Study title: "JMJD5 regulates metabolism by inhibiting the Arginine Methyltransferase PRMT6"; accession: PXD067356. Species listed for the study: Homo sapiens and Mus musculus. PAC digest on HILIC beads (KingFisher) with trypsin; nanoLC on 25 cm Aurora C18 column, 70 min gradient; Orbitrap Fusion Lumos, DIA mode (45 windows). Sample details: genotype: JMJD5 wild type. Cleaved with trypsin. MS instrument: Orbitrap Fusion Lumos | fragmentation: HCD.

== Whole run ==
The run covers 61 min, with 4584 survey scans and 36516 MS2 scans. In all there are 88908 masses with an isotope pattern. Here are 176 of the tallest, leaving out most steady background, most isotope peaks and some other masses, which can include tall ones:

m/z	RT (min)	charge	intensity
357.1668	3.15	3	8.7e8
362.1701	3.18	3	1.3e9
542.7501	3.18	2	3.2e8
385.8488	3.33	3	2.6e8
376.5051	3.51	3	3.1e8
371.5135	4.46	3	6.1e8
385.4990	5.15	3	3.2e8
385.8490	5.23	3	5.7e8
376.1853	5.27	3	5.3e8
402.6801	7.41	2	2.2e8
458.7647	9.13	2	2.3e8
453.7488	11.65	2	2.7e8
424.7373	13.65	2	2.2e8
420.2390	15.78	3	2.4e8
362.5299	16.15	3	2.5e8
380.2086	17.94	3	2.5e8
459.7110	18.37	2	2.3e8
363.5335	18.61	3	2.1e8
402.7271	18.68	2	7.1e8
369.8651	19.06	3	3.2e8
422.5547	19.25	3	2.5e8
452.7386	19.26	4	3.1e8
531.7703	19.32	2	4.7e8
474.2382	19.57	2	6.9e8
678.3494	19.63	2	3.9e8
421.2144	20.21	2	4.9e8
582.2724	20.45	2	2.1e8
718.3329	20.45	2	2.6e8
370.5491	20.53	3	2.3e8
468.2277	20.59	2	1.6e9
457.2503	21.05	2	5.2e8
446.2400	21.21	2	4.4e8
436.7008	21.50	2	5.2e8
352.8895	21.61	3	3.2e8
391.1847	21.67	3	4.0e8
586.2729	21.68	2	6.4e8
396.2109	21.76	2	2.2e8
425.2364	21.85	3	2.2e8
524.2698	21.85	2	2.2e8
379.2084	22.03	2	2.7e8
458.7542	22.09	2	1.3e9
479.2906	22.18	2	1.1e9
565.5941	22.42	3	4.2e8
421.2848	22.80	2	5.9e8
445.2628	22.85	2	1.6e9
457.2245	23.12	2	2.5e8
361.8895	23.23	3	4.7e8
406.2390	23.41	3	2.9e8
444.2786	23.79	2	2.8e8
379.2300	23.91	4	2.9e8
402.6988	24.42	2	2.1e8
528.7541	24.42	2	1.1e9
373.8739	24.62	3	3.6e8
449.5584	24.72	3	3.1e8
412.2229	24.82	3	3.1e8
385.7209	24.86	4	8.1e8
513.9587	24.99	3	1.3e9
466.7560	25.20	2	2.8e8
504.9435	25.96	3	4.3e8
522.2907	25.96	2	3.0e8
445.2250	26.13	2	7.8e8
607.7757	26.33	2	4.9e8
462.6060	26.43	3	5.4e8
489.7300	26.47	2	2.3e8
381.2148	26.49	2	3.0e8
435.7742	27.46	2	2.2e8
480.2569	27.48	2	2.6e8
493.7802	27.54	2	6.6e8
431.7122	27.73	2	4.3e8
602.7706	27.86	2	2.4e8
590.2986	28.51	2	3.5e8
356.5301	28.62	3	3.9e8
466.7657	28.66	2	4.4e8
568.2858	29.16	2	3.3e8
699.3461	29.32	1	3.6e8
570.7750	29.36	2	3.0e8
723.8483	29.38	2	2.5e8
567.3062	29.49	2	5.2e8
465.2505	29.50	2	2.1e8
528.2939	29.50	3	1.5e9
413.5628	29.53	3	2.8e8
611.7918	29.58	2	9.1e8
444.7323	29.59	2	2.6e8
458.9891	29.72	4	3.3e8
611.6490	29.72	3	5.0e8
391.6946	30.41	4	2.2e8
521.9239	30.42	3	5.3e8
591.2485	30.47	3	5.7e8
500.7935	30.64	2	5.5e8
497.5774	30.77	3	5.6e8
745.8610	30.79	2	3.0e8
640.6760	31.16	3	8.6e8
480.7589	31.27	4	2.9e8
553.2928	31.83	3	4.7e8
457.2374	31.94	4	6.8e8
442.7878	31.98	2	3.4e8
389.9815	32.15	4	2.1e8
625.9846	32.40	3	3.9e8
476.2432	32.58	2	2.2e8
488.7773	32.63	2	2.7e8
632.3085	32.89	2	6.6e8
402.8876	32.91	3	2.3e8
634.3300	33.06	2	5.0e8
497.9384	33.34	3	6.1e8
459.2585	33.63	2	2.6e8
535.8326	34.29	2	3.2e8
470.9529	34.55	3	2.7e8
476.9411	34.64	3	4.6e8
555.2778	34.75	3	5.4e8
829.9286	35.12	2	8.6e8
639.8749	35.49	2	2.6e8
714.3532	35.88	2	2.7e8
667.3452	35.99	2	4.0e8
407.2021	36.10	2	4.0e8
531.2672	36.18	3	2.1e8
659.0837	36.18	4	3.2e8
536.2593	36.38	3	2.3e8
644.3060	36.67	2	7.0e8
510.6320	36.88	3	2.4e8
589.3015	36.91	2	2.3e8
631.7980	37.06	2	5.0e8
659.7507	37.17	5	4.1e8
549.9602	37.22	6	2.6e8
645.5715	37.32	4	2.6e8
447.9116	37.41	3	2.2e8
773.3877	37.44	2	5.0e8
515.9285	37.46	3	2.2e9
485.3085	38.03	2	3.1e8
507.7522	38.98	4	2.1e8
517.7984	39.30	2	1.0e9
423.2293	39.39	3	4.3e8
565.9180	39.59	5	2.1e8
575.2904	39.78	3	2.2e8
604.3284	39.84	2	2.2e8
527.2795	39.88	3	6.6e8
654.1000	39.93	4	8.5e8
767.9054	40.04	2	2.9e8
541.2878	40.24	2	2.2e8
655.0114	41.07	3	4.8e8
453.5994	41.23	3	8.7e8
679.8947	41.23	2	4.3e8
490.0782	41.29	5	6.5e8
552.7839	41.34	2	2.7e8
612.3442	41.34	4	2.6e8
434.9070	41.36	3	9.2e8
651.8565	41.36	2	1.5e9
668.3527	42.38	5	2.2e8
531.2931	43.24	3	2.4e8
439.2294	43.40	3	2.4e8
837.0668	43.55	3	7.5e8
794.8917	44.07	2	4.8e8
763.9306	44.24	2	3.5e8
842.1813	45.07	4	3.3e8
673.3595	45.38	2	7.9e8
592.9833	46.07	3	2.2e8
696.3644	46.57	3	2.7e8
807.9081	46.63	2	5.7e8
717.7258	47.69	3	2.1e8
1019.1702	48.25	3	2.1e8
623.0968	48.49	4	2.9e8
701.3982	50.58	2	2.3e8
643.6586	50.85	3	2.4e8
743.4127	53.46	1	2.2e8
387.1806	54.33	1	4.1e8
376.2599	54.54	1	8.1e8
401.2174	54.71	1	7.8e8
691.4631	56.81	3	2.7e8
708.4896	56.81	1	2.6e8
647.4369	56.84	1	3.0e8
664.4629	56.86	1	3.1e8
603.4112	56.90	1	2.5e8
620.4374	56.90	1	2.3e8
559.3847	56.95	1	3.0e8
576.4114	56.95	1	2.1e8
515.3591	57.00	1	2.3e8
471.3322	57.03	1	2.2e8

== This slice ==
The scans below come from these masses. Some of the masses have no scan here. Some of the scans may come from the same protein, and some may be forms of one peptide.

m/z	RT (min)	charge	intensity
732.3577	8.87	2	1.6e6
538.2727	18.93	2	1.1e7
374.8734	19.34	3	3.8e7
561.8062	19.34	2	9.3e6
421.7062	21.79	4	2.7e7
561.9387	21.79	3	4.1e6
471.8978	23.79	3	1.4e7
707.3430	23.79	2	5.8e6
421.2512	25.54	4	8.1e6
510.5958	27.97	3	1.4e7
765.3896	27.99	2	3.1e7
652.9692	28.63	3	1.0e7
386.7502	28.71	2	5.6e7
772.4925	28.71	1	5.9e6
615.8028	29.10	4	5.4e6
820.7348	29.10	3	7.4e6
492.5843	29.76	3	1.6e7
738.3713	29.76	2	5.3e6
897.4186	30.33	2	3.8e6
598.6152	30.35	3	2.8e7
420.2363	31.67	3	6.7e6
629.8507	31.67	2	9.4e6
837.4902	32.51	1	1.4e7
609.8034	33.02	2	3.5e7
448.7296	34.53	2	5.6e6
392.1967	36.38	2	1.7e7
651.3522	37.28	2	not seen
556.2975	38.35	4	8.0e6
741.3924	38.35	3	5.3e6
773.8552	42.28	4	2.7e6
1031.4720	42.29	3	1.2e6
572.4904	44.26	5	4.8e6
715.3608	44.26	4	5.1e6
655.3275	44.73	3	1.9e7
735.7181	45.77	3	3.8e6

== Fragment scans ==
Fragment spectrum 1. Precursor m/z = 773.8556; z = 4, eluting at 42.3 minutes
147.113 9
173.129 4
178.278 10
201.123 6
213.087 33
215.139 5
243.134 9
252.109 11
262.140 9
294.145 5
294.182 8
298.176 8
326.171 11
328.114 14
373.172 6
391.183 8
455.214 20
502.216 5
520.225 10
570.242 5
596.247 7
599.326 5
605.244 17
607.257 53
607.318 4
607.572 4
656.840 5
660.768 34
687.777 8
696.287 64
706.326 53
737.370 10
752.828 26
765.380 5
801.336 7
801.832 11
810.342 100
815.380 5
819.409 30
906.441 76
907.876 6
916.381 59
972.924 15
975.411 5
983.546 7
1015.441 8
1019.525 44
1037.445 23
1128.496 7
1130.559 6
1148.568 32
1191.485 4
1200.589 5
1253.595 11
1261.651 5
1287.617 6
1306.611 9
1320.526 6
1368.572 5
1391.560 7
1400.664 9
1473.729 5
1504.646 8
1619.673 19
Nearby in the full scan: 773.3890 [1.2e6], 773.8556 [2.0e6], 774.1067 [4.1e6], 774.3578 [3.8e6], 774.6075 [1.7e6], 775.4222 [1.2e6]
Peptide candidates: {"NHSEHPLC(cam)SEEALDPDIELSLVSEEDK": "99%"}
Ions assigned: 147.113 = y1, 173.129 = int LS-CO, 201.123 = int LS, 213.087 = int DP, 215.139 = int IE-CO, 243.134 = int IE, 252.109 = b2, 262.140 = y2, 326.171 = int LDP, 328.114 = int DPD, 373.172 = y3-H2O, 391.183 = y3, 455.214 = int PDIE, 502.216 = b13^3, 520.225 = y4, 596.247 = b10^2, 605.244 = b5, 607.257 = y5, 660.768 = b11^2, 687.777 = b12-NH3^2, 696.287 = b12^2, 706.326 = y6, 737.370 = y13^2, 752.828 = b13^2, 801.336 = b14-H2O^2, 801.832 = b14-NH3^2, 810.342 = b14^2, 815.380 = b7, 819.409 = y7, 906.441 = y8, 907.876 = b16-NH3^2, 916.381 = b16^2, 972.924 = b17^2, 975.411 = b8, 1019.525 = y9, 1037.445 = b18^2, 1128.496 = b20-H2O^2, 1130.559 = y10-H2O, 1148.568 = y10, 1191.485 = b10, 1261.651 = y11, 1320.526 = b11, 1391.560 = b12, 1473.729 = y13, 1504.646 = b13, 1619.673 = b14

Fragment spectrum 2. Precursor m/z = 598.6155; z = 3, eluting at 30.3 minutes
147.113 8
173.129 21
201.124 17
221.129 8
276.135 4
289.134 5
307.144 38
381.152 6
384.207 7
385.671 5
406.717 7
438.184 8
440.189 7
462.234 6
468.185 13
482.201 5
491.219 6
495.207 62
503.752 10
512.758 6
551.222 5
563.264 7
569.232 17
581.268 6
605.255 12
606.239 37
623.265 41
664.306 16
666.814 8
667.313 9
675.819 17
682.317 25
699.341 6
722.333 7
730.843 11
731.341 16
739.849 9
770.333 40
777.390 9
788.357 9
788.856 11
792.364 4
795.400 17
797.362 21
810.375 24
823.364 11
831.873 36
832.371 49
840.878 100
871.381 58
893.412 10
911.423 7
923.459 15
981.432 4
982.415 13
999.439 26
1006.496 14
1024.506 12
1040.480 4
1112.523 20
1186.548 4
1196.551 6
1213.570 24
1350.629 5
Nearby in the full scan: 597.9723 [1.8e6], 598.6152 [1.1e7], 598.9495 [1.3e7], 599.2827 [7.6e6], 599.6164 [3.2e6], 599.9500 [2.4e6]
Peptide candidates: {"ISDQHTLQTFQGMC(cam)K": "99%"}
Ions assigned: 147.113 = y1, 173.129 = a2, 201.124 = b2, 276.135 = int FQ, 289.134 = y2-H2O, 307.144 = y2, 381.152 = int DQH, 385.671 = y6^2, 438.184 = y3, 462.234 = b8^2, 468.185 = int SDQH, 482.201 = int DQHT, 491.219 = y8-H2O^2, 495.207 = y4, 503.752 = b9-H2O^2, 512.758 = b9^2, 581.268 = b5, 606.239 = y5-NH3, 623.265 = y5, 664.306 = b6-H2O, 666.814 = y11-H2O^2, 667.313 = y11-H2O^2+i, 675.819 = y11^2, 682.317 = b6, 730.843 = y12-H2O^2, 731.341 = y12-NH3^2, 739.849 = y12^2, 770.333 = y6, 777.390 = b7-H2O, 788.357 = y13-H2O^2, 788.856 = y13-NH3^2, 795.400 = b7, 797.362 = y13^2, 831.873 = y14-H2O^2, 832.371 = y14-NH3^2, 840.878 = y14^2, 871.381 = y7, 923.459 = b8, 981.432 = y8-H2O, 982.415 = y8-NH3, 999.439 = y8, 1006.496 = b9-H2O, 1024.506 = b9, 1112.523 = y9, 1196.551 = y10-NH3, 1213.570 = y10, 1350.629 = y11

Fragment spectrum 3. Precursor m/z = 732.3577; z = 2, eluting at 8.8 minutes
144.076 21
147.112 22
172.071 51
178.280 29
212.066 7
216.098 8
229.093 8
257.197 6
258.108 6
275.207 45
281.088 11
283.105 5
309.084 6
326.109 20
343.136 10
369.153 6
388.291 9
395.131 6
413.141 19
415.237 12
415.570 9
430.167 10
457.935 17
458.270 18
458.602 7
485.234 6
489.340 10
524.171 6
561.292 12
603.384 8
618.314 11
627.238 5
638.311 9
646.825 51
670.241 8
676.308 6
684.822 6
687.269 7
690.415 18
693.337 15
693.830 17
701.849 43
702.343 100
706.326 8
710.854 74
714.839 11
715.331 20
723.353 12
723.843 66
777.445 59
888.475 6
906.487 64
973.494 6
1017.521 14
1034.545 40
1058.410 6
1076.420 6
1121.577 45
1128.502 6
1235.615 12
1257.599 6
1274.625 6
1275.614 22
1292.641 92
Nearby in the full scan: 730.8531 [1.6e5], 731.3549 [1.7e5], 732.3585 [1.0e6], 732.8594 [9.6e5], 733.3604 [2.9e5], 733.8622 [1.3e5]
Peptide candidates: {"(carb)-QGNSQESSNTIKK": "65%"}
Ions assigned: 144.076 = a1, 147.112 = y1, 172.071 = b1, 212.066 = b2-NH3, 216.098 = int SQ, 229.093 = b2, 257.197 = y2-H2O, 258.108 = int QE, 275.207 = y2, 326.109 = b3-NH3, 343.136 = b3, 388.291 = y3, 413.141 = b4-NH3, 430.167 = b4, 489.340 = y4, 561.292 = y10^2, 603.384 = y5, 618.314 = y11^2, 638.311 = y12-NH3^2, 646.825 = y12^2, 670.241 = b6-NH3, 687.269 = b6, 690.415 = y6, 723.353 = precursor-H2O^2, 723.843 = precursor-NH3^2, 777.445 = y7, 888.475 = y8-H2O, 906.487 = y8, 1017.521 = y9-NH3, 1034.545 = y9, 1058.410 = b10-H2O, 1076.420 = b10, 1121.577 = y10, 1235.615 = y11, 1274.625 = y12-H2O, 1275.614 = y12-NH3, 1292.641 = y12

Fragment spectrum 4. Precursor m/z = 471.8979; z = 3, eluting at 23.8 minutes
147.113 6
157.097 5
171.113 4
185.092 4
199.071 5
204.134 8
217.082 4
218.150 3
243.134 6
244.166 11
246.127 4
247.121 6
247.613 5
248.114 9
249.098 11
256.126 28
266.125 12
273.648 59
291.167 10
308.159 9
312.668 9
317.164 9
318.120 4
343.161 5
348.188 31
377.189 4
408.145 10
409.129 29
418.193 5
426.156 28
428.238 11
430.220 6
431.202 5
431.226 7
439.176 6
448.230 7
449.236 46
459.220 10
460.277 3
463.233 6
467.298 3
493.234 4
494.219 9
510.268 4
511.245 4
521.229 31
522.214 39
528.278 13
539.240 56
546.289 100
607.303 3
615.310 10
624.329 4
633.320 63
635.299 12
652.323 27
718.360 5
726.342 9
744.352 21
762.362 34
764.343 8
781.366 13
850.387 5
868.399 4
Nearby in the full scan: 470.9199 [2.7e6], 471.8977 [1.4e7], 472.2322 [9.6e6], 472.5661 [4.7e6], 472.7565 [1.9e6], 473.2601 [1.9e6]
Peptide candidates: {"QHC(cam)LLESPTGSGK": "99%"}
Ions assigned: 147.113 = y1, 157.097 = int SP-CO, 185.092 = int SP, 199.071 = int ES-H2O, 204.134 = y2, 217.082 = int ES, 243.134 = int LE, 248.114 = b2-H2O, 249.098 = b2-NH3, 266.125 = b2, 273.648 = y6^2, 291.167 = y3, 308.159 = y7-H2O^2, 317.164 = y7^2, 343.161 = int SPTG, 348.188 = y4, 408.145 = b3-H2O, 409.129 = b3-NH3, 426.156 = b3, 431.226 = y5-H2O, 449.236 = y5, 511.245 = a4, 521.229 = b4-H2O, 522.214 = b4-NH3, 528.278 = y6-H2O, 539.240 = b4, 546.289 = y6, 615.310 = y7-H2O, 624.329 = a5, 633.320 = y7, 635.299 = b5-NH3, 652.323 = b5, 744.352 = y8-H2O, 762.362 = y8, 764.343 = b6-NH3, 781.366 = b6, 850.387 = b7-H2O, 868.399 = b7

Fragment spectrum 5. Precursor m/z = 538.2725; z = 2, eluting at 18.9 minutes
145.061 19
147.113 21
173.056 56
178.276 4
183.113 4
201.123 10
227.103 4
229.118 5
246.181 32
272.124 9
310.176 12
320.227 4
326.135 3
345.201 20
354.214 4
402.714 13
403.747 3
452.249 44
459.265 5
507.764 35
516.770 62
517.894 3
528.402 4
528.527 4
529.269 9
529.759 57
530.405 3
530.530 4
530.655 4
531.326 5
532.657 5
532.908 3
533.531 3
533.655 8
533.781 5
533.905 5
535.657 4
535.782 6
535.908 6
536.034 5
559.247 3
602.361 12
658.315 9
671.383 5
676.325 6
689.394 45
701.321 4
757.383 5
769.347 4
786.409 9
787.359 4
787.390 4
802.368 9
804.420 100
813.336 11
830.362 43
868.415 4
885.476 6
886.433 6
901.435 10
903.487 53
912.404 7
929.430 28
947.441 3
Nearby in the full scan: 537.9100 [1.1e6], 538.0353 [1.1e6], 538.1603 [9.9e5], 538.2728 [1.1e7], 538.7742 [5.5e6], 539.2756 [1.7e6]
Peptide candidates: {"(carb)-EVDSAREVK": "90%"}
Ions assigned: 145.061 = a1, 147.113 = y1, 173.056 = b1, 201.123 = int EV-CO, 229.118 = int EV, 246.181 = y2, 272.124 = b2, 345.201 = y6^2, 402.714 = y7^2, 452.249 = y8^2, 529.269 = precursor-H2O^2, 529.759 = precursor-NH3^2, 531.326 = y4, 602.361 = y5, 671.383 = y6-H2O, 689.394 = y6, 701.321 = b6, 786.409 = y7-H2O, 787.390 = y7-NH3, 802.368 = a7, 804.420 = y7, 813.336 = b7-NH3, 830.362 = b7, 885.476 = y8-H2O, 901.435 = a8, 903.487 = y8, 912.404 = b8-NH3, 929.430 = b8

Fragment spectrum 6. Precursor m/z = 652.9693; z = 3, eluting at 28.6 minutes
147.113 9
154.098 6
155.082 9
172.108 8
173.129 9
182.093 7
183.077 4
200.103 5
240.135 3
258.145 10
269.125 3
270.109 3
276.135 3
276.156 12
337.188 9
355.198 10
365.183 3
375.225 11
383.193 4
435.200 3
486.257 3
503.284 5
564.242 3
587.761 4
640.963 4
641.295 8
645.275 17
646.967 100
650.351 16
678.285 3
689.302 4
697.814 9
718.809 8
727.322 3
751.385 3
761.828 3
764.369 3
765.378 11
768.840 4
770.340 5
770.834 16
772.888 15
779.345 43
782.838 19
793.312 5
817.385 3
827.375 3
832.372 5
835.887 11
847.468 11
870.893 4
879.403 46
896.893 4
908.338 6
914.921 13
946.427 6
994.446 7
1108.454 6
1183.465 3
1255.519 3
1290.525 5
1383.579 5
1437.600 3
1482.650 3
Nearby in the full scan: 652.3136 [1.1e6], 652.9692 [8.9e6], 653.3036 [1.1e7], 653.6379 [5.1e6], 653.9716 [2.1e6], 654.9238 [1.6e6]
Peptide candidates: {"QASIYRDENDDFQVEK": "99%"}
Ions assigned: 147.113 = y1, 172.108 = a2, 182.093 = b2-H2O, 183.077 = b2-NH3, 200.103 = b2, 258.145 = y2-H2O, 269.125 = b3-H2O, 270.109 = b3-NH3, 276.135 = int FQ, 276.156 = y2, 375.225 = y3, 383.193 = y6^2, 435.200 = int YRD, 486.257 = y4-NH3, 503.284 = y4, 564.242 = int YRDE, 587.761 = b10-H2O^2, 645.275 = b11-H2O^2, 646.967 = precursor-H2O^3, 650.351 = y5, 689.302 = y11-NH3^2, 697.814 = y11^2, 718.809 = b12-H2O^2, 765.378 = y6, 770.340 = y12-H2O^2, 770.834 = y12-NH3^2, 779.345 = y12^2, 782.838 = b13-H2O^2, 817.385 = b7-NH3, 827.375 = y13-NH3^2, 832.372 = b14-H2O^2, 835.887 = y13^2, 870.893 = y14-NH3^2, 879.403 = y14^2, 896.893 = b15-H2O^2, 914.921 = y15^2, 946.427 = b8-NH3, 994.446 = y8, 1290.525 = b11-NH3, 1437.600 = b12-NH3

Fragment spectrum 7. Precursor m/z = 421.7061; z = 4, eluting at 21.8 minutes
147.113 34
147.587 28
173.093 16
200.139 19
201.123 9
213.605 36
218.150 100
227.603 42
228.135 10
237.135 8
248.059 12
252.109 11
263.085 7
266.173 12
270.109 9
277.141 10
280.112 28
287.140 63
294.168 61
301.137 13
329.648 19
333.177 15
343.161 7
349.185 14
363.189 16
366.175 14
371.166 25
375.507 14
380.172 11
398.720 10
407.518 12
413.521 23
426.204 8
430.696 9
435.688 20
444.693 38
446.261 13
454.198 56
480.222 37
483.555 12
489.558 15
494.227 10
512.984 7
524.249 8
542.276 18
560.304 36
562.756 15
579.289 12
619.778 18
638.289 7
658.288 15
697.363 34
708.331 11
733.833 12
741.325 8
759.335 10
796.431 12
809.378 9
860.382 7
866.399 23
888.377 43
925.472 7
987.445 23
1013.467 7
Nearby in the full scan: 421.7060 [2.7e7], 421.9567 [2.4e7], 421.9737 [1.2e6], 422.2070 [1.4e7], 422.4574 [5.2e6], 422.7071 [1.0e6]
Peptide candidates: {"RHC(cam)FGTEVHNLDAK": "99%"}
Ions assigned: 147.113 = y1, 147.587 = b2^2, 200.139 = y2-H2O, 201.123 = y2-NH3, 218.150 = y2, 227.603 = b3^2, 228.135 = int NL, 237.135 = int VH, 252.109 = int HN, 266.173 = a2, 277.141 = b2-NH3, 294.168 = b2, 301.137 = b4^2, 329.648 = b5^2, 333.177 = y3, 343.161 = int NLD, 349.185 = y6^2, 366.175 = int EVH, 371.166 = b6-H2O^2, 375.507 = b9^3, 380.172 = b6^2, 398.720 = y7^2, 413.521 = b10^3, 426.204 = a3, 435.688 = b7-H2O^2, 444.693 = b7^2, 446.261 = y4, 454.198 = b3, 480.222 = int EVHN, 489.558 = b12^3, 494.227 = b8^2, 542.276 = y10^2, 560.304 = y5, 562.756 = b9^2, 619.778 = b10^2, 658.288 = b5, 697.363 = y6, 733.833 = b12^2, 741.325 = b6-H2O, 759.335 = b6, 796.431 = y7, 860.382 = a7, 888.377 = b7, 925.472 = y8, 987.445 = b8

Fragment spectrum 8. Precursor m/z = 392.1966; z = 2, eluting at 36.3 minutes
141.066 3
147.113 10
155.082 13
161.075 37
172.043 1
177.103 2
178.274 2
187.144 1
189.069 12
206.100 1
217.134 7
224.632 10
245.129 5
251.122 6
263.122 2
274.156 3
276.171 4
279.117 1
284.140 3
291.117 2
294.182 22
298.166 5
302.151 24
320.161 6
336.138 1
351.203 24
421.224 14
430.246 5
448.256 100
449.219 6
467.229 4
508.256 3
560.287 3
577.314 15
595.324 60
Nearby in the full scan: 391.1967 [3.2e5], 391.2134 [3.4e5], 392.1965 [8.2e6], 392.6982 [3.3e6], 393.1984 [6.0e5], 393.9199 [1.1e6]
Peptide candidates: {"GMFPGFK": "99%"}
Ions assigned: 147.113 = y1, 155.082 = int PG, 161.075 = a2, 189.069 = b2, 217.134 = int FP-CO, 224.632 = y4^2, 245.129 = int FP, 251.122 = int MF-CO, 276.171 = y2-H2O, 279.117 = int MF, 294.182 = y2, 298.166 = y5^2, 302.151 = int FPG, 336.138 = b3, 351.203 = y3, 430.246 = y4-H2O, 448.256 = y4, 449.219 = int FPGF, 595.324 = y5

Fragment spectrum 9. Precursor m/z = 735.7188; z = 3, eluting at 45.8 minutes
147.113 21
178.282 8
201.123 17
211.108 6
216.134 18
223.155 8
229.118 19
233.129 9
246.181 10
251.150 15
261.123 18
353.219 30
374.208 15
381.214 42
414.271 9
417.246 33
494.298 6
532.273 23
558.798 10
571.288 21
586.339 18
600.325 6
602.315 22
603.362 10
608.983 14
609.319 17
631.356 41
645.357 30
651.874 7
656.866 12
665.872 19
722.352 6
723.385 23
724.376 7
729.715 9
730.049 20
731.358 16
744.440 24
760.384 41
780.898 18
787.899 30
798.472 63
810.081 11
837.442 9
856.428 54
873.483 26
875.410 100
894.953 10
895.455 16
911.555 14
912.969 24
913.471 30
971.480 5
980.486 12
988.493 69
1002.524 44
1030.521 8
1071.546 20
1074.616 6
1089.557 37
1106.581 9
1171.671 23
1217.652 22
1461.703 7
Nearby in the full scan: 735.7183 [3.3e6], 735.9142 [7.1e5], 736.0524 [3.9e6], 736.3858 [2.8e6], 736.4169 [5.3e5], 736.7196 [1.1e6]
Peptide candidates: {"LN(-nh3)GILHIEESKIDDIDGNVK": "70%"}
Ions assigned: 147.113 = y1, 201.123 = int ID-CO, 211.108 = b2, 216.134 = int SK, 223.155 = int LH-CO, 229.118 = int ID, 246.181 = y2, 251.150 = int LH, 353.219 = a4, 381.214 = b4, 417.246 = y4, 494.298 = b5, 532.273 = y5, 558.798 = y10^2, 600.325 = b11-H2O^2, 602.315 = y11^2, 603.362 = a6, 631.356 = b6, 645.357 = y6, 656.866 = b12-H2O^2, 665.872 = b12^2, 722.352 = y13-H2O^2, 723.385 = b13^2, 729.715 = precursor-H2O^3, 730.049 = precursor-NH3^3, 731.358 = y13^2, 744.440 = b7, 760.384 = y7, 780.898 = b14^2, 787.899 = y14^2, 837.442 = b15^2, 856.428 = y15^2, 873.483 = b8, 875.410 = y8, 894.953 = b16^2, 895.455 = b16^2+i, 912.969 = y16^2, 913.471 = y16^2+i, 980.486 = b18^2, 988.493 = y9, 1002.524 = b9, 1071.546 = b10-H2O, 1089.557 = b10, 1217.652 = b11, 1461.703 = y13

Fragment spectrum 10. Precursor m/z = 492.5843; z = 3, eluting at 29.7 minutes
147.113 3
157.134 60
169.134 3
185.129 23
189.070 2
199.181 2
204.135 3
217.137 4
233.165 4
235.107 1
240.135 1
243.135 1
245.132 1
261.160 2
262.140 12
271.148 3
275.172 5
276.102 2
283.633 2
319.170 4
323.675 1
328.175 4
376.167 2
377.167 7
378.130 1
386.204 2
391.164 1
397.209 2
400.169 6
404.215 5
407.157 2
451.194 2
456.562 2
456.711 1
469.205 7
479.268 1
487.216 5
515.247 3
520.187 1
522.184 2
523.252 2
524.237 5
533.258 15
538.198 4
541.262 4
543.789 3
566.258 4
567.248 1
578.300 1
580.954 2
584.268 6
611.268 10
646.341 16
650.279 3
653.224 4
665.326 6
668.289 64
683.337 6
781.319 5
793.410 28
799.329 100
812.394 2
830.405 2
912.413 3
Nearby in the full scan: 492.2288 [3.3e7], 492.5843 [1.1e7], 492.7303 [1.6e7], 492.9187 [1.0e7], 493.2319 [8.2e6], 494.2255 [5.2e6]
Peptide candidates: {"EKNDPVFLEEAGK": "99%"}
Ions assigned: 147.113 = y1, 204.135 = y2, 235.107 = b4-H2O^2, 240.135 = b2-H2O, 275.172 = y3, 283.633 = b5-H2O^2, 323.675 = y6^2, 386.204 = y4-H2O, 397.209 = y7^2, 404.215 = y4, 469.205 = b4-H2O, 487.216 = b4, 515.247 = y5-H2O, 533.258 = y5, 566.258 = b5-H2O, 567.248 = b5-NH3, 584.268 = b5, 646.341 = y6, 665.326 = b12^2, 683.337 = b6, 793.410 = y7, 812.394 = b7-H2O, 830.405 = b7
Likely co-fragmented peptide: ALMGSFDDK/2 at m/z 492.23, with 185.129 = b2, 262.140 = y2, 377.167 = y3, 524.237 = y4, 611.268 = y5, 668.289 = y6, 799.329 = y7, 912.413 = y8

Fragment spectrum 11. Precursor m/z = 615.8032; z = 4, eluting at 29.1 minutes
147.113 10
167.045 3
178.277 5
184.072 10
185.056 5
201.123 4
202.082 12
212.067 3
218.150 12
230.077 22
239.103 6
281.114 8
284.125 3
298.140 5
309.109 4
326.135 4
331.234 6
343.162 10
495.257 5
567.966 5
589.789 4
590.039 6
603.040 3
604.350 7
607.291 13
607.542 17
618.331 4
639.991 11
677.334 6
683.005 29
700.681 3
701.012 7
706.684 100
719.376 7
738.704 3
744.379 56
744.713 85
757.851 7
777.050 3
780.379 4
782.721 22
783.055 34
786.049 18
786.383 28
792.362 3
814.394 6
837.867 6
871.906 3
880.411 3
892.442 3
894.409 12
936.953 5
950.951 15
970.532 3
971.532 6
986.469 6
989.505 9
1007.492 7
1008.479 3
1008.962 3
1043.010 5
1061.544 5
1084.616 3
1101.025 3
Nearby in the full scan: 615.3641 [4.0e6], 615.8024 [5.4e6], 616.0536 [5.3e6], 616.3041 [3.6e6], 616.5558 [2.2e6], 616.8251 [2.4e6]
Peptide candidates: {"NDLAETDRGNRLANNSDC(cam)ILAK": "99%"}
Ions assigned: 147.113 = y1, 201.123 = y2-NH3, 202.082 = a2, 212.067 = b2-H2O, 218.150 = y2, 230.077 = b2, 326.135 = b3-NH3, 331.234 = y3, 343.162 = b3, 567.966 = y15^3, 604.350 = y5, 639.991 = y17^3, 683.005 = y18^3, 706.684 = y19^3, 719.376 = y6, 744.379 = y20^3, 744.713 = y20^3+i, 782.721 = y21^3, 783.055 = y21^3+i

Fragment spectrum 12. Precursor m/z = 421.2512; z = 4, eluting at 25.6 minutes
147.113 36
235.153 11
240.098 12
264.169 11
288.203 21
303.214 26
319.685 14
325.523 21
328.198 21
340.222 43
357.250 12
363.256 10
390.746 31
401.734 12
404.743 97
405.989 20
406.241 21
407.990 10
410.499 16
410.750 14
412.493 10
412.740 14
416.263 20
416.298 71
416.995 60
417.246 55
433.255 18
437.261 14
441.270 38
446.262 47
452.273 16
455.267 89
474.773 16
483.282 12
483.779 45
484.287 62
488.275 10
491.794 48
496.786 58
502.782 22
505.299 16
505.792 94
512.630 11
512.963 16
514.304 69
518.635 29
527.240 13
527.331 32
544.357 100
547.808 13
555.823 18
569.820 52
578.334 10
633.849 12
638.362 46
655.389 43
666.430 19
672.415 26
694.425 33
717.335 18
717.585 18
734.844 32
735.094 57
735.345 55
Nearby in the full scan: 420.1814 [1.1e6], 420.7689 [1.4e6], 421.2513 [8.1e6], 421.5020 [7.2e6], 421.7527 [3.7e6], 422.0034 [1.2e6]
Peptide candidates: {"(carb)-RIRPLETTQQIRK": "85%"}
Ions assigned: 147.113 = y1, 235.153 = b3^2, 264.169 = y4-NH3^2, 303.214 = y2, 328.198 = y5-NH3^2, 340.222 = b5^2, 404.743 = b6^2, 416.298 = y3, 416.995 = precursor-NH3^4, 417.246 = precursor-NH3^4+i, 446.262 = b7-H2O^2, 452.273 = b3-NH3, 455.267 = b7^2, 496.786 = b8-H2O^2, 505.792 = b8^2, 512.630 = b12^3, 512.963 = b12^3+i, 527.331 = y4-NH3, 544.357 = y4, 569.820 = b9^2, 633.849 = b10^2, 655.389 = y5-NH3, 672.415 = y5

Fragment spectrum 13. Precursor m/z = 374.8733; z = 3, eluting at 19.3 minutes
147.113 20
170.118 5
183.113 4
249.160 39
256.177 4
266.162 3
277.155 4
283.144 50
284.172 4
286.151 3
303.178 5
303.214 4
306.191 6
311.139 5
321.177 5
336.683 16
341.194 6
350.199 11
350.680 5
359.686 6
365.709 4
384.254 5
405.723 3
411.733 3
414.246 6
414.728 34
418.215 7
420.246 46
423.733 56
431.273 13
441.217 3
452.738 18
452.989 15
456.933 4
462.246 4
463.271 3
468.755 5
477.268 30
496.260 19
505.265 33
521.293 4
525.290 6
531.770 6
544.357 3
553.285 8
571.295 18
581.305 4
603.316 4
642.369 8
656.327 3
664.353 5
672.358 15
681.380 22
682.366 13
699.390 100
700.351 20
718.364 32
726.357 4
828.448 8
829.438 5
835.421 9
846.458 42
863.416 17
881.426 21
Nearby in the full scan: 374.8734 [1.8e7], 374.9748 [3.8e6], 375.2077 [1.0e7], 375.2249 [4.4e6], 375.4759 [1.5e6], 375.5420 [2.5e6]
Peptide candidates: {"IYFGTRTHK": "99%"}
Ions assigned: 147.113 = y1, 249.160 = a2, 266.162 = y2-H2O, 277.155 = b2, 283.144 = int YF-CO, 284.172 = y2, 311.139 = int YF, 341.194 = y6-H2O^2, 350.199 = y6^2, 414.728 = y7-H2O^2, 423.733 = y7^2, 462.246 = int FGTR, 496.260 = y8-H2O^2, 505.265 = y8^2, 642.369 = y5, 681.380 = y6-H2O, 682.366 = y6-NH3, 699.390 = y6, 828.448 = y7-H2O, 829.438 = y7-NH3, 846.458 = y7

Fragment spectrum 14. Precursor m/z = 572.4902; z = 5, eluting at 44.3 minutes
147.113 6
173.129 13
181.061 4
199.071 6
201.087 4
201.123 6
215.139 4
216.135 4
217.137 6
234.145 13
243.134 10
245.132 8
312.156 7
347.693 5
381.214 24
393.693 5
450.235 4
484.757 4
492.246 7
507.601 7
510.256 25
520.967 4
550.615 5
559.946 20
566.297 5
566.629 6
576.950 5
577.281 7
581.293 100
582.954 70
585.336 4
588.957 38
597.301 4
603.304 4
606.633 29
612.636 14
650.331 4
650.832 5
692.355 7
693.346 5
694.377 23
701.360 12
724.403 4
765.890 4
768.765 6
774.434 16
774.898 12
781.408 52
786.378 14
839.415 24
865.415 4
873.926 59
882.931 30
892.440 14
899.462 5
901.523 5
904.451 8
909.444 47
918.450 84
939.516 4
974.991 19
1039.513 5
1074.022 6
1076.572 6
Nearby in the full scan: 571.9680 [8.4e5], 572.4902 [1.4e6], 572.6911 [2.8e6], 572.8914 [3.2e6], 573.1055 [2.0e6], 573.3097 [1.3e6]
Peptide candidates: {"WVRQQIQHHSTFESALESLAEFSK": "99%"}
Ions assigned: 147.113 = y1, 173.129 = int SL-CO, 201.087 = int AE, 201.123 = int SL, 215.139 = int LE-CO, 216.135 = y2-H2O, 234.145 = y2, 243.134 = int LE, 347.693 = y6^2, 381.214 = y3, 492.246 = y4-H2O, 510.256 = y4, 559.946 = b13^3, 581.293 = y5, 588.957 = b14^3, 612.636 = b15^3, 650.331 = b16^3, 650.832 = b10^2, 692.355 = b11-H2O^2, 693.346 = b17^3, 694.377 = y6, 701.360 = b11^2, 765.890 = b12-H2O^2, 774.898 = b12^2, 781.408 = y7, 839.415 = b13^2, 873.926 = b14-H2O^2, 882.931 = b14^2, 892.440 = y8-H2O, 909.444 = b15-H2O^2, 918.450 = b15^2, 939.516 = b7, 974.991 = b16^2, 1039.513 = b17^2, 1074.022 = b18-H2O^2, 1076.572 = b8

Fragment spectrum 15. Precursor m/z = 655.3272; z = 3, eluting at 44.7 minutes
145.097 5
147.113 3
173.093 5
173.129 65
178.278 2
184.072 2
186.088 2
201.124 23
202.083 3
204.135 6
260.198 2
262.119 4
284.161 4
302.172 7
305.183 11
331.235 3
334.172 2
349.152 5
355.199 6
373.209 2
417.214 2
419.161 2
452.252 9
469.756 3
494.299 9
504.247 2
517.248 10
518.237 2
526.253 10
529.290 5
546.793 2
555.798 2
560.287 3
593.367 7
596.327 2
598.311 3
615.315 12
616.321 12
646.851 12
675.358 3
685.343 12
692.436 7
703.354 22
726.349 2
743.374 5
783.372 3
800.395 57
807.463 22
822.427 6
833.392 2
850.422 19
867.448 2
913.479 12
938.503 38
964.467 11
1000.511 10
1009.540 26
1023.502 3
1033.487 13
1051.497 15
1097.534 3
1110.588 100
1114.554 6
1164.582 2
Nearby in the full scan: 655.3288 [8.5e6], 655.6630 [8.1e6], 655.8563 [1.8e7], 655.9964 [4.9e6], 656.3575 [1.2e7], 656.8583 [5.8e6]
Peptide candidates: {"RVSWSSFNSLGQYFTGK": "99%"}
Ions assigned: 147.113 = y1, 184.072 = int NS-H2O, 186.088 = int GQ, 202.083 = int NS, 204.135 = y2, 262.119 = int FN, 305.183 = y3, 349.152 = int SFN, 452.252 = y4, 517.248 = b9-H2O^2, 526.253 = b9^2, 529.290 = b4, 598.311 = b5-H2O, 615.315 = y5, 616.321 = b5, 675.358 = a6, 685.343 = b6-H2O, 703.354 = b6, 726.349 = y6-NH3, 743.374 = y6, 783.372 = y7-NH3, 800.395 = y7, 822.427 = a7, 833.392 = b7-NH3, 850.422 = b7, 913.479 = y8, 964.467 = b8, 1000.511 = y9, 1023.502 = a9, 1033.487 = b9-H2O, 1051.497 = b9, 1097.534 = y10-NH3, 1114.554 = y10, 1164.582 = b10
Likely co-fragmented peptide: TVTAMDVVYALK/2 at m/z 655.85, with 201.124 = b2, 260.198 = y2, 302.172 = b3, 331.235 = y3, 373.209 = b4, 494.299 = y4, 504.247 = b5, 593.367 = y5, 692.436 = y6, 807.463 = y7, 938.503 = y8, 1009.540 = y9, 1110.588 = y10

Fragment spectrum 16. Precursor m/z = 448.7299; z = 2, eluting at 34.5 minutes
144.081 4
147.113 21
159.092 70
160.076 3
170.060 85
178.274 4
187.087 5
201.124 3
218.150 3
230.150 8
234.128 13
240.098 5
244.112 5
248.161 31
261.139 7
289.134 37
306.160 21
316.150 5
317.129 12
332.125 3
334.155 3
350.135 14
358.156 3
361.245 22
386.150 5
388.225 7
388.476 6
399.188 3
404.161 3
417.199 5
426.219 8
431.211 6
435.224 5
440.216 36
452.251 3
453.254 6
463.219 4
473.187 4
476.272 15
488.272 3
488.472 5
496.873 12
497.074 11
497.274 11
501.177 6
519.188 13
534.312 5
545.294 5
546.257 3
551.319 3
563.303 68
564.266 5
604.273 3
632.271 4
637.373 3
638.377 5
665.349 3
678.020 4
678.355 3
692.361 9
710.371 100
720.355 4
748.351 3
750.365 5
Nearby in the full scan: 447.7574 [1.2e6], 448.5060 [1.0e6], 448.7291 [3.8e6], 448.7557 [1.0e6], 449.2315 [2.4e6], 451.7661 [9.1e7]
Peptide candidates: {"WFSDLTK": "50%", "WFSDITK": "50%"}
I/L variants: identical fragment masses.
Ions assigned (first sequence): 147.113 = y1, 159.092 = W immonium, 230.150 = y2-H2O, 248.161 = y2, 306.160 = a2, 316.150 = int SDL, 332.125 = int FSD-H2O, 334.155 = b2, 350.135 = int FSD, 361.245 = y3, 417.199 = int SDLT, 440.216 = precursor-NH3^2, 463.219 = int FSDL, 476.272 = y4, 545.294 = y5-H2O, 563.303 = y5, 692.361 = y6-H2O, 710.371 = y6

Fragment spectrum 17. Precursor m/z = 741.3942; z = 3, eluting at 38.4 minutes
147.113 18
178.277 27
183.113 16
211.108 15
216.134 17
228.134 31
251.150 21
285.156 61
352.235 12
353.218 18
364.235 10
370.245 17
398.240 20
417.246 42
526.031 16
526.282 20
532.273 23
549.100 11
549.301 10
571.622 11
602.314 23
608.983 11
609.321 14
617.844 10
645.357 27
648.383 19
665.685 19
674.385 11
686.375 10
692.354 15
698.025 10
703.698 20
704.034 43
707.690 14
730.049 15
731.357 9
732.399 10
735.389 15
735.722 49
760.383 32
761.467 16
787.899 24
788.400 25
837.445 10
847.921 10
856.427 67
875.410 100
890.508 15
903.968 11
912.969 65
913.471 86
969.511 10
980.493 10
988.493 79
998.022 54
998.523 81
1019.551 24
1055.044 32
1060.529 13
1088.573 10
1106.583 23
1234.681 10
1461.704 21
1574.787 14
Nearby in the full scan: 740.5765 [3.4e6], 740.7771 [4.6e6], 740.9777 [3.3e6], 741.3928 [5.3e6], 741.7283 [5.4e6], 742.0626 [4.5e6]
Peptide candidates: {"LNGILHIEESKIDDIDGNVK": "99%"}
Ions assigned: 147.113 = y1, 211.108 = b2-NH3, 216.134 = int SK, 228.134 = b2, 251.150 = int LH, 285.156 = b3, 364.235 = int ILH, 370.245 = a4, 398.240 = b4, 417.246 = y4, 532.273 = y5, 602.314 = y11^2, 617.844 = b11^2, 645.357 = y6, 648.383 = b6, 665.685 = y18^3, 674.385 = b12^2, 703.698 = y19^3, 704.034 = y19^3+i, 731.357 = y13^2, 735.389 = precursor-H2O^3, 735.722 = precursor-NH3^3, 760.383 = y7, 761.467 = b7, 787.899 = y14^2, 788.400 = y14^2+i, 837.445 = b15-NH3^2, 847.921 = y15-NH3^2, 856.427 = y15^2, 875.410 = y8, 890.508 = b8, 903.968 = y16-H2O^2, 912.969 = y16^2, 913.471 = y16^2+i, 969.511 = y17^2, 980.493 = b18-NH3^2, 988.493 = y9, 998.022 = y18^2, 998.523 = y18^2+i, 1019.551 = b9, 1055.044 = y19^2, 1088.573 = b10-H2O, 1106.583 = b10, 1234.681 = b11, 1461.704 = y13, 1574.787 = y14

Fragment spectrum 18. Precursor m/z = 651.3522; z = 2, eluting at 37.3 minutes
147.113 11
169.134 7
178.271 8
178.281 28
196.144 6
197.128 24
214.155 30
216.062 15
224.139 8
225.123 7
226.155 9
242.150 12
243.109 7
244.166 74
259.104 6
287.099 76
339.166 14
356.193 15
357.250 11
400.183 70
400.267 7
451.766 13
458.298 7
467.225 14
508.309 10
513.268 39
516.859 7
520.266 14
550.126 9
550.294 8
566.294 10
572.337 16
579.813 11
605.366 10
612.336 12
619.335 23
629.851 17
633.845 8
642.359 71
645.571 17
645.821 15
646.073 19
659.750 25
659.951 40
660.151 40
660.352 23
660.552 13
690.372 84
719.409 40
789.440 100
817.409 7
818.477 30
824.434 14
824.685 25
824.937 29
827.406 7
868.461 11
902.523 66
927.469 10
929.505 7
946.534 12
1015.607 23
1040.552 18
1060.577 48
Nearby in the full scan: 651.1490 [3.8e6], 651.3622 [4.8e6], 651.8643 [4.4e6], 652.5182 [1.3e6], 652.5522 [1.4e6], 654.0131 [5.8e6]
Peptide candidates: {"(carb)-DGALLVAVC(cam)RGK": "85%"}
Ions assigned: 147.113 = y1, 216.062 = b2, 242.150 = int GAL, 259.104 = a3, 287.099 = b3, 400.183 = b4, 451.766 = y8^2, 508.309 = y9^2, 513.268 = b5, 520.266 = y4, 572.337 = y11^2, 612.336 = b6, 619.335 = y5, 690.372 = y6, 789.440 = y7, 902.523 = y8, 1015.607 = y9

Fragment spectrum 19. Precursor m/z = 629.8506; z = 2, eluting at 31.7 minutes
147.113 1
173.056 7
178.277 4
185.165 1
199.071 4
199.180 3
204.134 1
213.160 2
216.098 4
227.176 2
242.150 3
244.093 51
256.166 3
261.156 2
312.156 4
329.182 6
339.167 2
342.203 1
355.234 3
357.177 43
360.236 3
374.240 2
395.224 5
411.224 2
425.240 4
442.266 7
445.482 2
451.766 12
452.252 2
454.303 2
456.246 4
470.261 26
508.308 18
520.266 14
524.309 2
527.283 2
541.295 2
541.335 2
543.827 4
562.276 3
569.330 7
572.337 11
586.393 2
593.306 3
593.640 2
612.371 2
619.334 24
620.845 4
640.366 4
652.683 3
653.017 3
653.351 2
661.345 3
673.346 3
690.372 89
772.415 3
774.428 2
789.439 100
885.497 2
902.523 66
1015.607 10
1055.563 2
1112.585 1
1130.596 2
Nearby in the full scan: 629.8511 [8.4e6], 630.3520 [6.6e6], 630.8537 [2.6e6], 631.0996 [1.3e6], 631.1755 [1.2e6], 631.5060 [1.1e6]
Against scan 18, the neutral mass is about 43.00 Da lighter. Recurring here: scan 18's y5, y6, y7, y8, y8^2, y9, y9^2 and y11^2. Moved by the same mass: that scan's b2 to 173.056, b3 to 244.093, b4 to 357.177, b5 to 470.261, b6 to 569.330.
Peptide candidates: {"DGALLVAVC(cam)RGK": "99%"}
Ions assigned: 147.113 = y1, 173.056 = b2, 185.165 = int LV-CO, 199.180 = int LL-CO, 204.134 = y2, 213.160 = int LV, 216.098 = a3, 227.176 = int LL, 242.150 = int GAL, 244.093 = b3, 329.182 = a4, 339.167 = b4-H2O, 355.234 = int GALL, 357.177 = b4, 360.236 = y3, 395.224 = y7^2, 442.266 = a5, 451.766 = y8^2, 452.252 = b5-H2O, 470.261 = b5, 508.308 = y9^2, 520.266 = y4, 541.335 = a6, 543.827 = y10^2, 569.330 = b6, 572.337 = y11^2, 612.371 = a7, 619.334 = y5, 620.845 = precursor-H2O^2, 640.366 = b7, 673.346 = y6-NH3, 690.372 = y6, 772.415 = y7-NH3, 789.439 = y7, 885.497 = y8-NH3, 902.523 = y8, 1015.607 = y9, 1055.563 = b10, 1112.585 = b11

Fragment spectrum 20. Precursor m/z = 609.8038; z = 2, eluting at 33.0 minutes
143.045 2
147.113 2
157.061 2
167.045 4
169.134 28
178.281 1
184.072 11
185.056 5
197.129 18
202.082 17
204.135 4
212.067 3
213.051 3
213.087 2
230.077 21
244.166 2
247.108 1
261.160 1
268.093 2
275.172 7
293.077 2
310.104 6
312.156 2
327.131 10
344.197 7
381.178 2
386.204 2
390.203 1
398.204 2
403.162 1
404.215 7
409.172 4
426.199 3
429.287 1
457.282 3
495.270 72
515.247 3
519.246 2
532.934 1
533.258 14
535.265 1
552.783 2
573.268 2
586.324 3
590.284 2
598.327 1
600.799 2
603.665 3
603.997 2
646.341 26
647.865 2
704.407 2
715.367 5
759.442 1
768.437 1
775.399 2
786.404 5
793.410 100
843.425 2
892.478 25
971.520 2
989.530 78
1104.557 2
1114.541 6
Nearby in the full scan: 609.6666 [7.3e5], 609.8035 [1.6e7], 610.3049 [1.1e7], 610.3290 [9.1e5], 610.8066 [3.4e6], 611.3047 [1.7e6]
Against scan 10, this peptide measures about 257.14 Da lighter. Recurring here: scan 10's y1, y2, y3, y4, y5, y6 and y7. Moved by the same mass: that scan's b4 to 230.077 (b2 here), b5 to 327.131 (b3 here), b6 to 426.199 (b4 here), b7 to 573.268 (b5 here).
Peptide candidates: {"NDPVFLEEAGK": "99%"}
Ions assigned: 147.113 = y1, 169.134 = int PV-CO, 197.129 = int PV, 202.082 = a2, 204.135 = y2, 212.067 = b2-H2O, 213.051 = b2-NH3, 213.087 = int DP, 230.077 = b2, 261.160 = int FL, 275.172 = y3, 310.104 = b3-NH3, 312.156 = int DPV, 327.131 = b3, 344.197 = int PVF, 386.204 = y4-H2O, 390.203 = int FLE, 398.204 = a4, 404.215 = y4, 409.172 = b4-NH3, 426.199 = b4, 457.282 = int PVFL, 495.270 = y9^2, 515.247 = y5-H2O, 519.246 = int FLEE, 533.258 = y5, 552.783 = y10^2, 573.268 = b5, 586.324 = int PVFLE, 600.799 = precursor-H2O^2, 646.341 = y6, 715.367 = int PVFLEE, 775.399 = y7-H2O, 793.410 = y7, 892.478 = y8, 971.520 = y9-H2O, 989.530 = y9, 1104.557 = y10

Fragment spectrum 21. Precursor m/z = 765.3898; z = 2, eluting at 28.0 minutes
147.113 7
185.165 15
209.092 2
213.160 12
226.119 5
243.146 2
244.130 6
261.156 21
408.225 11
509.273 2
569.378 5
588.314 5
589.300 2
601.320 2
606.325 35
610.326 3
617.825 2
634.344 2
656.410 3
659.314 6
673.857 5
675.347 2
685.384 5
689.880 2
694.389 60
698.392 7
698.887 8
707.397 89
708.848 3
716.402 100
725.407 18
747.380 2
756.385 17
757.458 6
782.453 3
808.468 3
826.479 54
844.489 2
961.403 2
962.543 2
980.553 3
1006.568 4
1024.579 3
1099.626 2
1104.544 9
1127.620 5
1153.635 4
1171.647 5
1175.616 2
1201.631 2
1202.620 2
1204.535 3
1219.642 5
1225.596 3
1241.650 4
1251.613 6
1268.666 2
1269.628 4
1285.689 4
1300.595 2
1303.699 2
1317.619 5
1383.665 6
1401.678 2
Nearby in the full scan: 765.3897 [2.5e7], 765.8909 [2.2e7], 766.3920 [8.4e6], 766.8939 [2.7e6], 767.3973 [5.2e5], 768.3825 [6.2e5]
Peptide candidates: {"IVISRSTS(ph)PTFNK": "99%"}
Ions assigned: 147.113 = y1, 185.165 = a2, 213.160 = b2, 243.146 = y2-H2O, 244.130 = y2-NH3, 261.156 = y2, 408.225 = y3, 509.273 = y4, 569.378 = b5, 588.314 = y5-H2O, 589.300 = y5-NH3, 606.325 = y5, 610.326 = y11-H3PO4^2, 656.410 = b6, 659.314 = y11^2, 675.347 = y6-H3PO4, 708.848 = y12^2, 716.402 = precursor-H3PO4^2, 756.385 = precursor-H2O^2, 757.458 = b7, 826.479 = b8-H3PO4, 961.403 = y8, 1024.579 = b10-H3PO4, 1104.544 = b10-H2O, 1171.647 = b11-H3PO4, 1204.535 = y10, 1219.642 = y11-H3PO4, 1251.613 = b11-H2O, 1269.628 = b11, 1285.689 = b12-H3PO4, 1300.595 = y11-NH3, 1317.619 = y11, 1383.665 = b12

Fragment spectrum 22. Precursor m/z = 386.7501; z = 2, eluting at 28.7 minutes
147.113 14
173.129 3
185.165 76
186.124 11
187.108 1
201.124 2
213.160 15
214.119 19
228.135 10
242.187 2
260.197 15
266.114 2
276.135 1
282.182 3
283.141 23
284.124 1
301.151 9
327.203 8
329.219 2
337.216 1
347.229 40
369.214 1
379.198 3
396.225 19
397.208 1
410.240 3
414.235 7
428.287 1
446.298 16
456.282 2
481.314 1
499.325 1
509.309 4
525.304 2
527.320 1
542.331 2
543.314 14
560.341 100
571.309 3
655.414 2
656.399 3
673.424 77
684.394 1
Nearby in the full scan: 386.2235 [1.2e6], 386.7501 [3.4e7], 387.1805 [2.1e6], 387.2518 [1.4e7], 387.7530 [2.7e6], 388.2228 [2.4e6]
Peptide candidates: {"VLNVSIK": "99%"}
Ions assigned: 147.113 = y1, 173.129 = int SI-CO, 185.165 = a2, 186.124 = int NV-CO, 187.108 = int VS, 201.124 = int SI, 213.160 = b2, 214.119 = int NV, 228.135 = int LN, 242.187 = y2-H2O, 260.197 = y2, 283.141 = int NVS-H2O, 301.151 = int NVS, 327.203 = b3, 329.219 = y3-H2O, 337.216 = y6^2, 347.229 = y3, 414.235 = int LNVS, 428.287 = y4-H2O, 446.298 = y4, 542.331 = y5-H2O, 543.314 = y5-NH3, 560.341 = y5, 655.414 = y6-H2O, 656.399 = y6-NH3, 673.424 = y6

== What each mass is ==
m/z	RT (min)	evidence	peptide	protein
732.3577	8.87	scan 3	(carb)-QGNSQESSNTIKK (uncertain)	BRIP1, if the peptide is right
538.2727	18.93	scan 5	(carb)-EVDSAREVK	BRIP1
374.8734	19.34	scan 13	IYFGTRTHK	BRIP1
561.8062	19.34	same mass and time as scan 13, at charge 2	IYFGTRTHK	BRIP1
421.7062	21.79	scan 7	RHC(cam)FGTEVHNLDAK	BRIP1
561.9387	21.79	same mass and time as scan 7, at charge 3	RHC(cam)FGTEVHNLDAK	BRIP1
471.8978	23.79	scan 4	QHC(cam)LLESPTGSGK	BRIP1
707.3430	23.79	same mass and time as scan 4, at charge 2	QHC(cam)LLESPTGSGK	BRIP1
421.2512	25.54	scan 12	(carb)-RIRPLETTQQIRK	BRIP1
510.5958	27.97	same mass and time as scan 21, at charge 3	IVISRSTS(ph)PTFNK	BRIP1
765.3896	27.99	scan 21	IVISRSTS(ph)PTFNK	BRIP1
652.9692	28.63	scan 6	QASIYRDENDDFQVEK	BRIP1
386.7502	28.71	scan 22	VLNVSIK	BRIP1
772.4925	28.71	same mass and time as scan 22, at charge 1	VLNVSIK	BRIP1
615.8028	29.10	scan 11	NDLAETDRGNRLANNSDC(cam)ILAK	BRIP1
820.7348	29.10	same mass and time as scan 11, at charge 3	NDLAETDRGNRLANNSDC(cam)ILAK	BRIP1
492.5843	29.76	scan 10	EKNDPVFLEEAGK	BRIP1
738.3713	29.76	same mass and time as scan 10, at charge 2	EKNDPVFLEEAGK	BRIP1
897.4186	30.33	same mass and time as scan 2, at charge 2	ISDQHTLQTFQGMC(cam)K	BRIP1
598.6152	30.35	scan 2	ISDQHTLQTFQGMC(cam)K	BRIP1
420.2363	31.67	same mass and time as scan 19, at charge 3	DGALLVAVC(cam)RGK	BRIP1
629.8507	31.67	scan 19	DGALLVAVC(cam)RGK	BRIP1
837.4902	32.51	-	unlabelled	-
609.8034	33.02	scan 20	NDPVFLEEAGK	BRIP1
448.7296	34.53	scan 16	WFSDLTK (I or L uncertain)	ZNF195
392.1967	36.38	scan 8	GMFPGFK	BRIP1
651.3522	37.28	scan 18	(carb)-DGALLVAVC(cam)RGK	BRIP1
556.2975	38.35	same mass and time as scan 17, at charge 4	LNGILHIEESKIDDIDGNVK	BRIP1
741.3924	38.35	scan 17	LNGILHIEESKIDDIDGNVK	BRIP1
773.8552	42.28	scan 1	NHSEHPLC(cam)SEEALDPDIELSLVSEEDK	BRIP1
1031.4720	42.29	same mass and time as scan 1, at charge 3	NHSEHPLC(cam)SEEALDPDIELSLVSEEDK	BRIP1
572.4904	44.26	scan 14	WVRQQIQHHSTFESALESLAEFSK	BRIP1
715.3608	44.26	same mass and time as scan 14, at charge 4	WVRQQIQHHSTFESALESLAEFSK	BRIP1
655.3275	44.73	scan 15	RVSWSSFNSLGQYFTGK	BRIP1
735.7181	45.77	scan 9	LN(-nh3)GILHIEESKIDDIDGNVK (uncertain)	BRIP1, if the peptide is right

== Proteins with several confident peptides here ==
- Scans 1, 2, 4, 5, 6, 7, 8, 10, 11, 12, 13, 14, 15, 17, 18, 19, 20, 21 and 22: 18 peptides of Fanconi anemia group J protein (BRIP1, Q9BX63). These scans cover residues 40-52, 143-158, 160-186, 246-254, 319-333, 753-764, 863-886, 891-897, 967-979, 983-995, 999-1015, 1087-1113, 1147-1168, 1178-1186, 1195-1214 and 1243-1249 of its 1249 residues. Scans 3 and 9 may belong here too.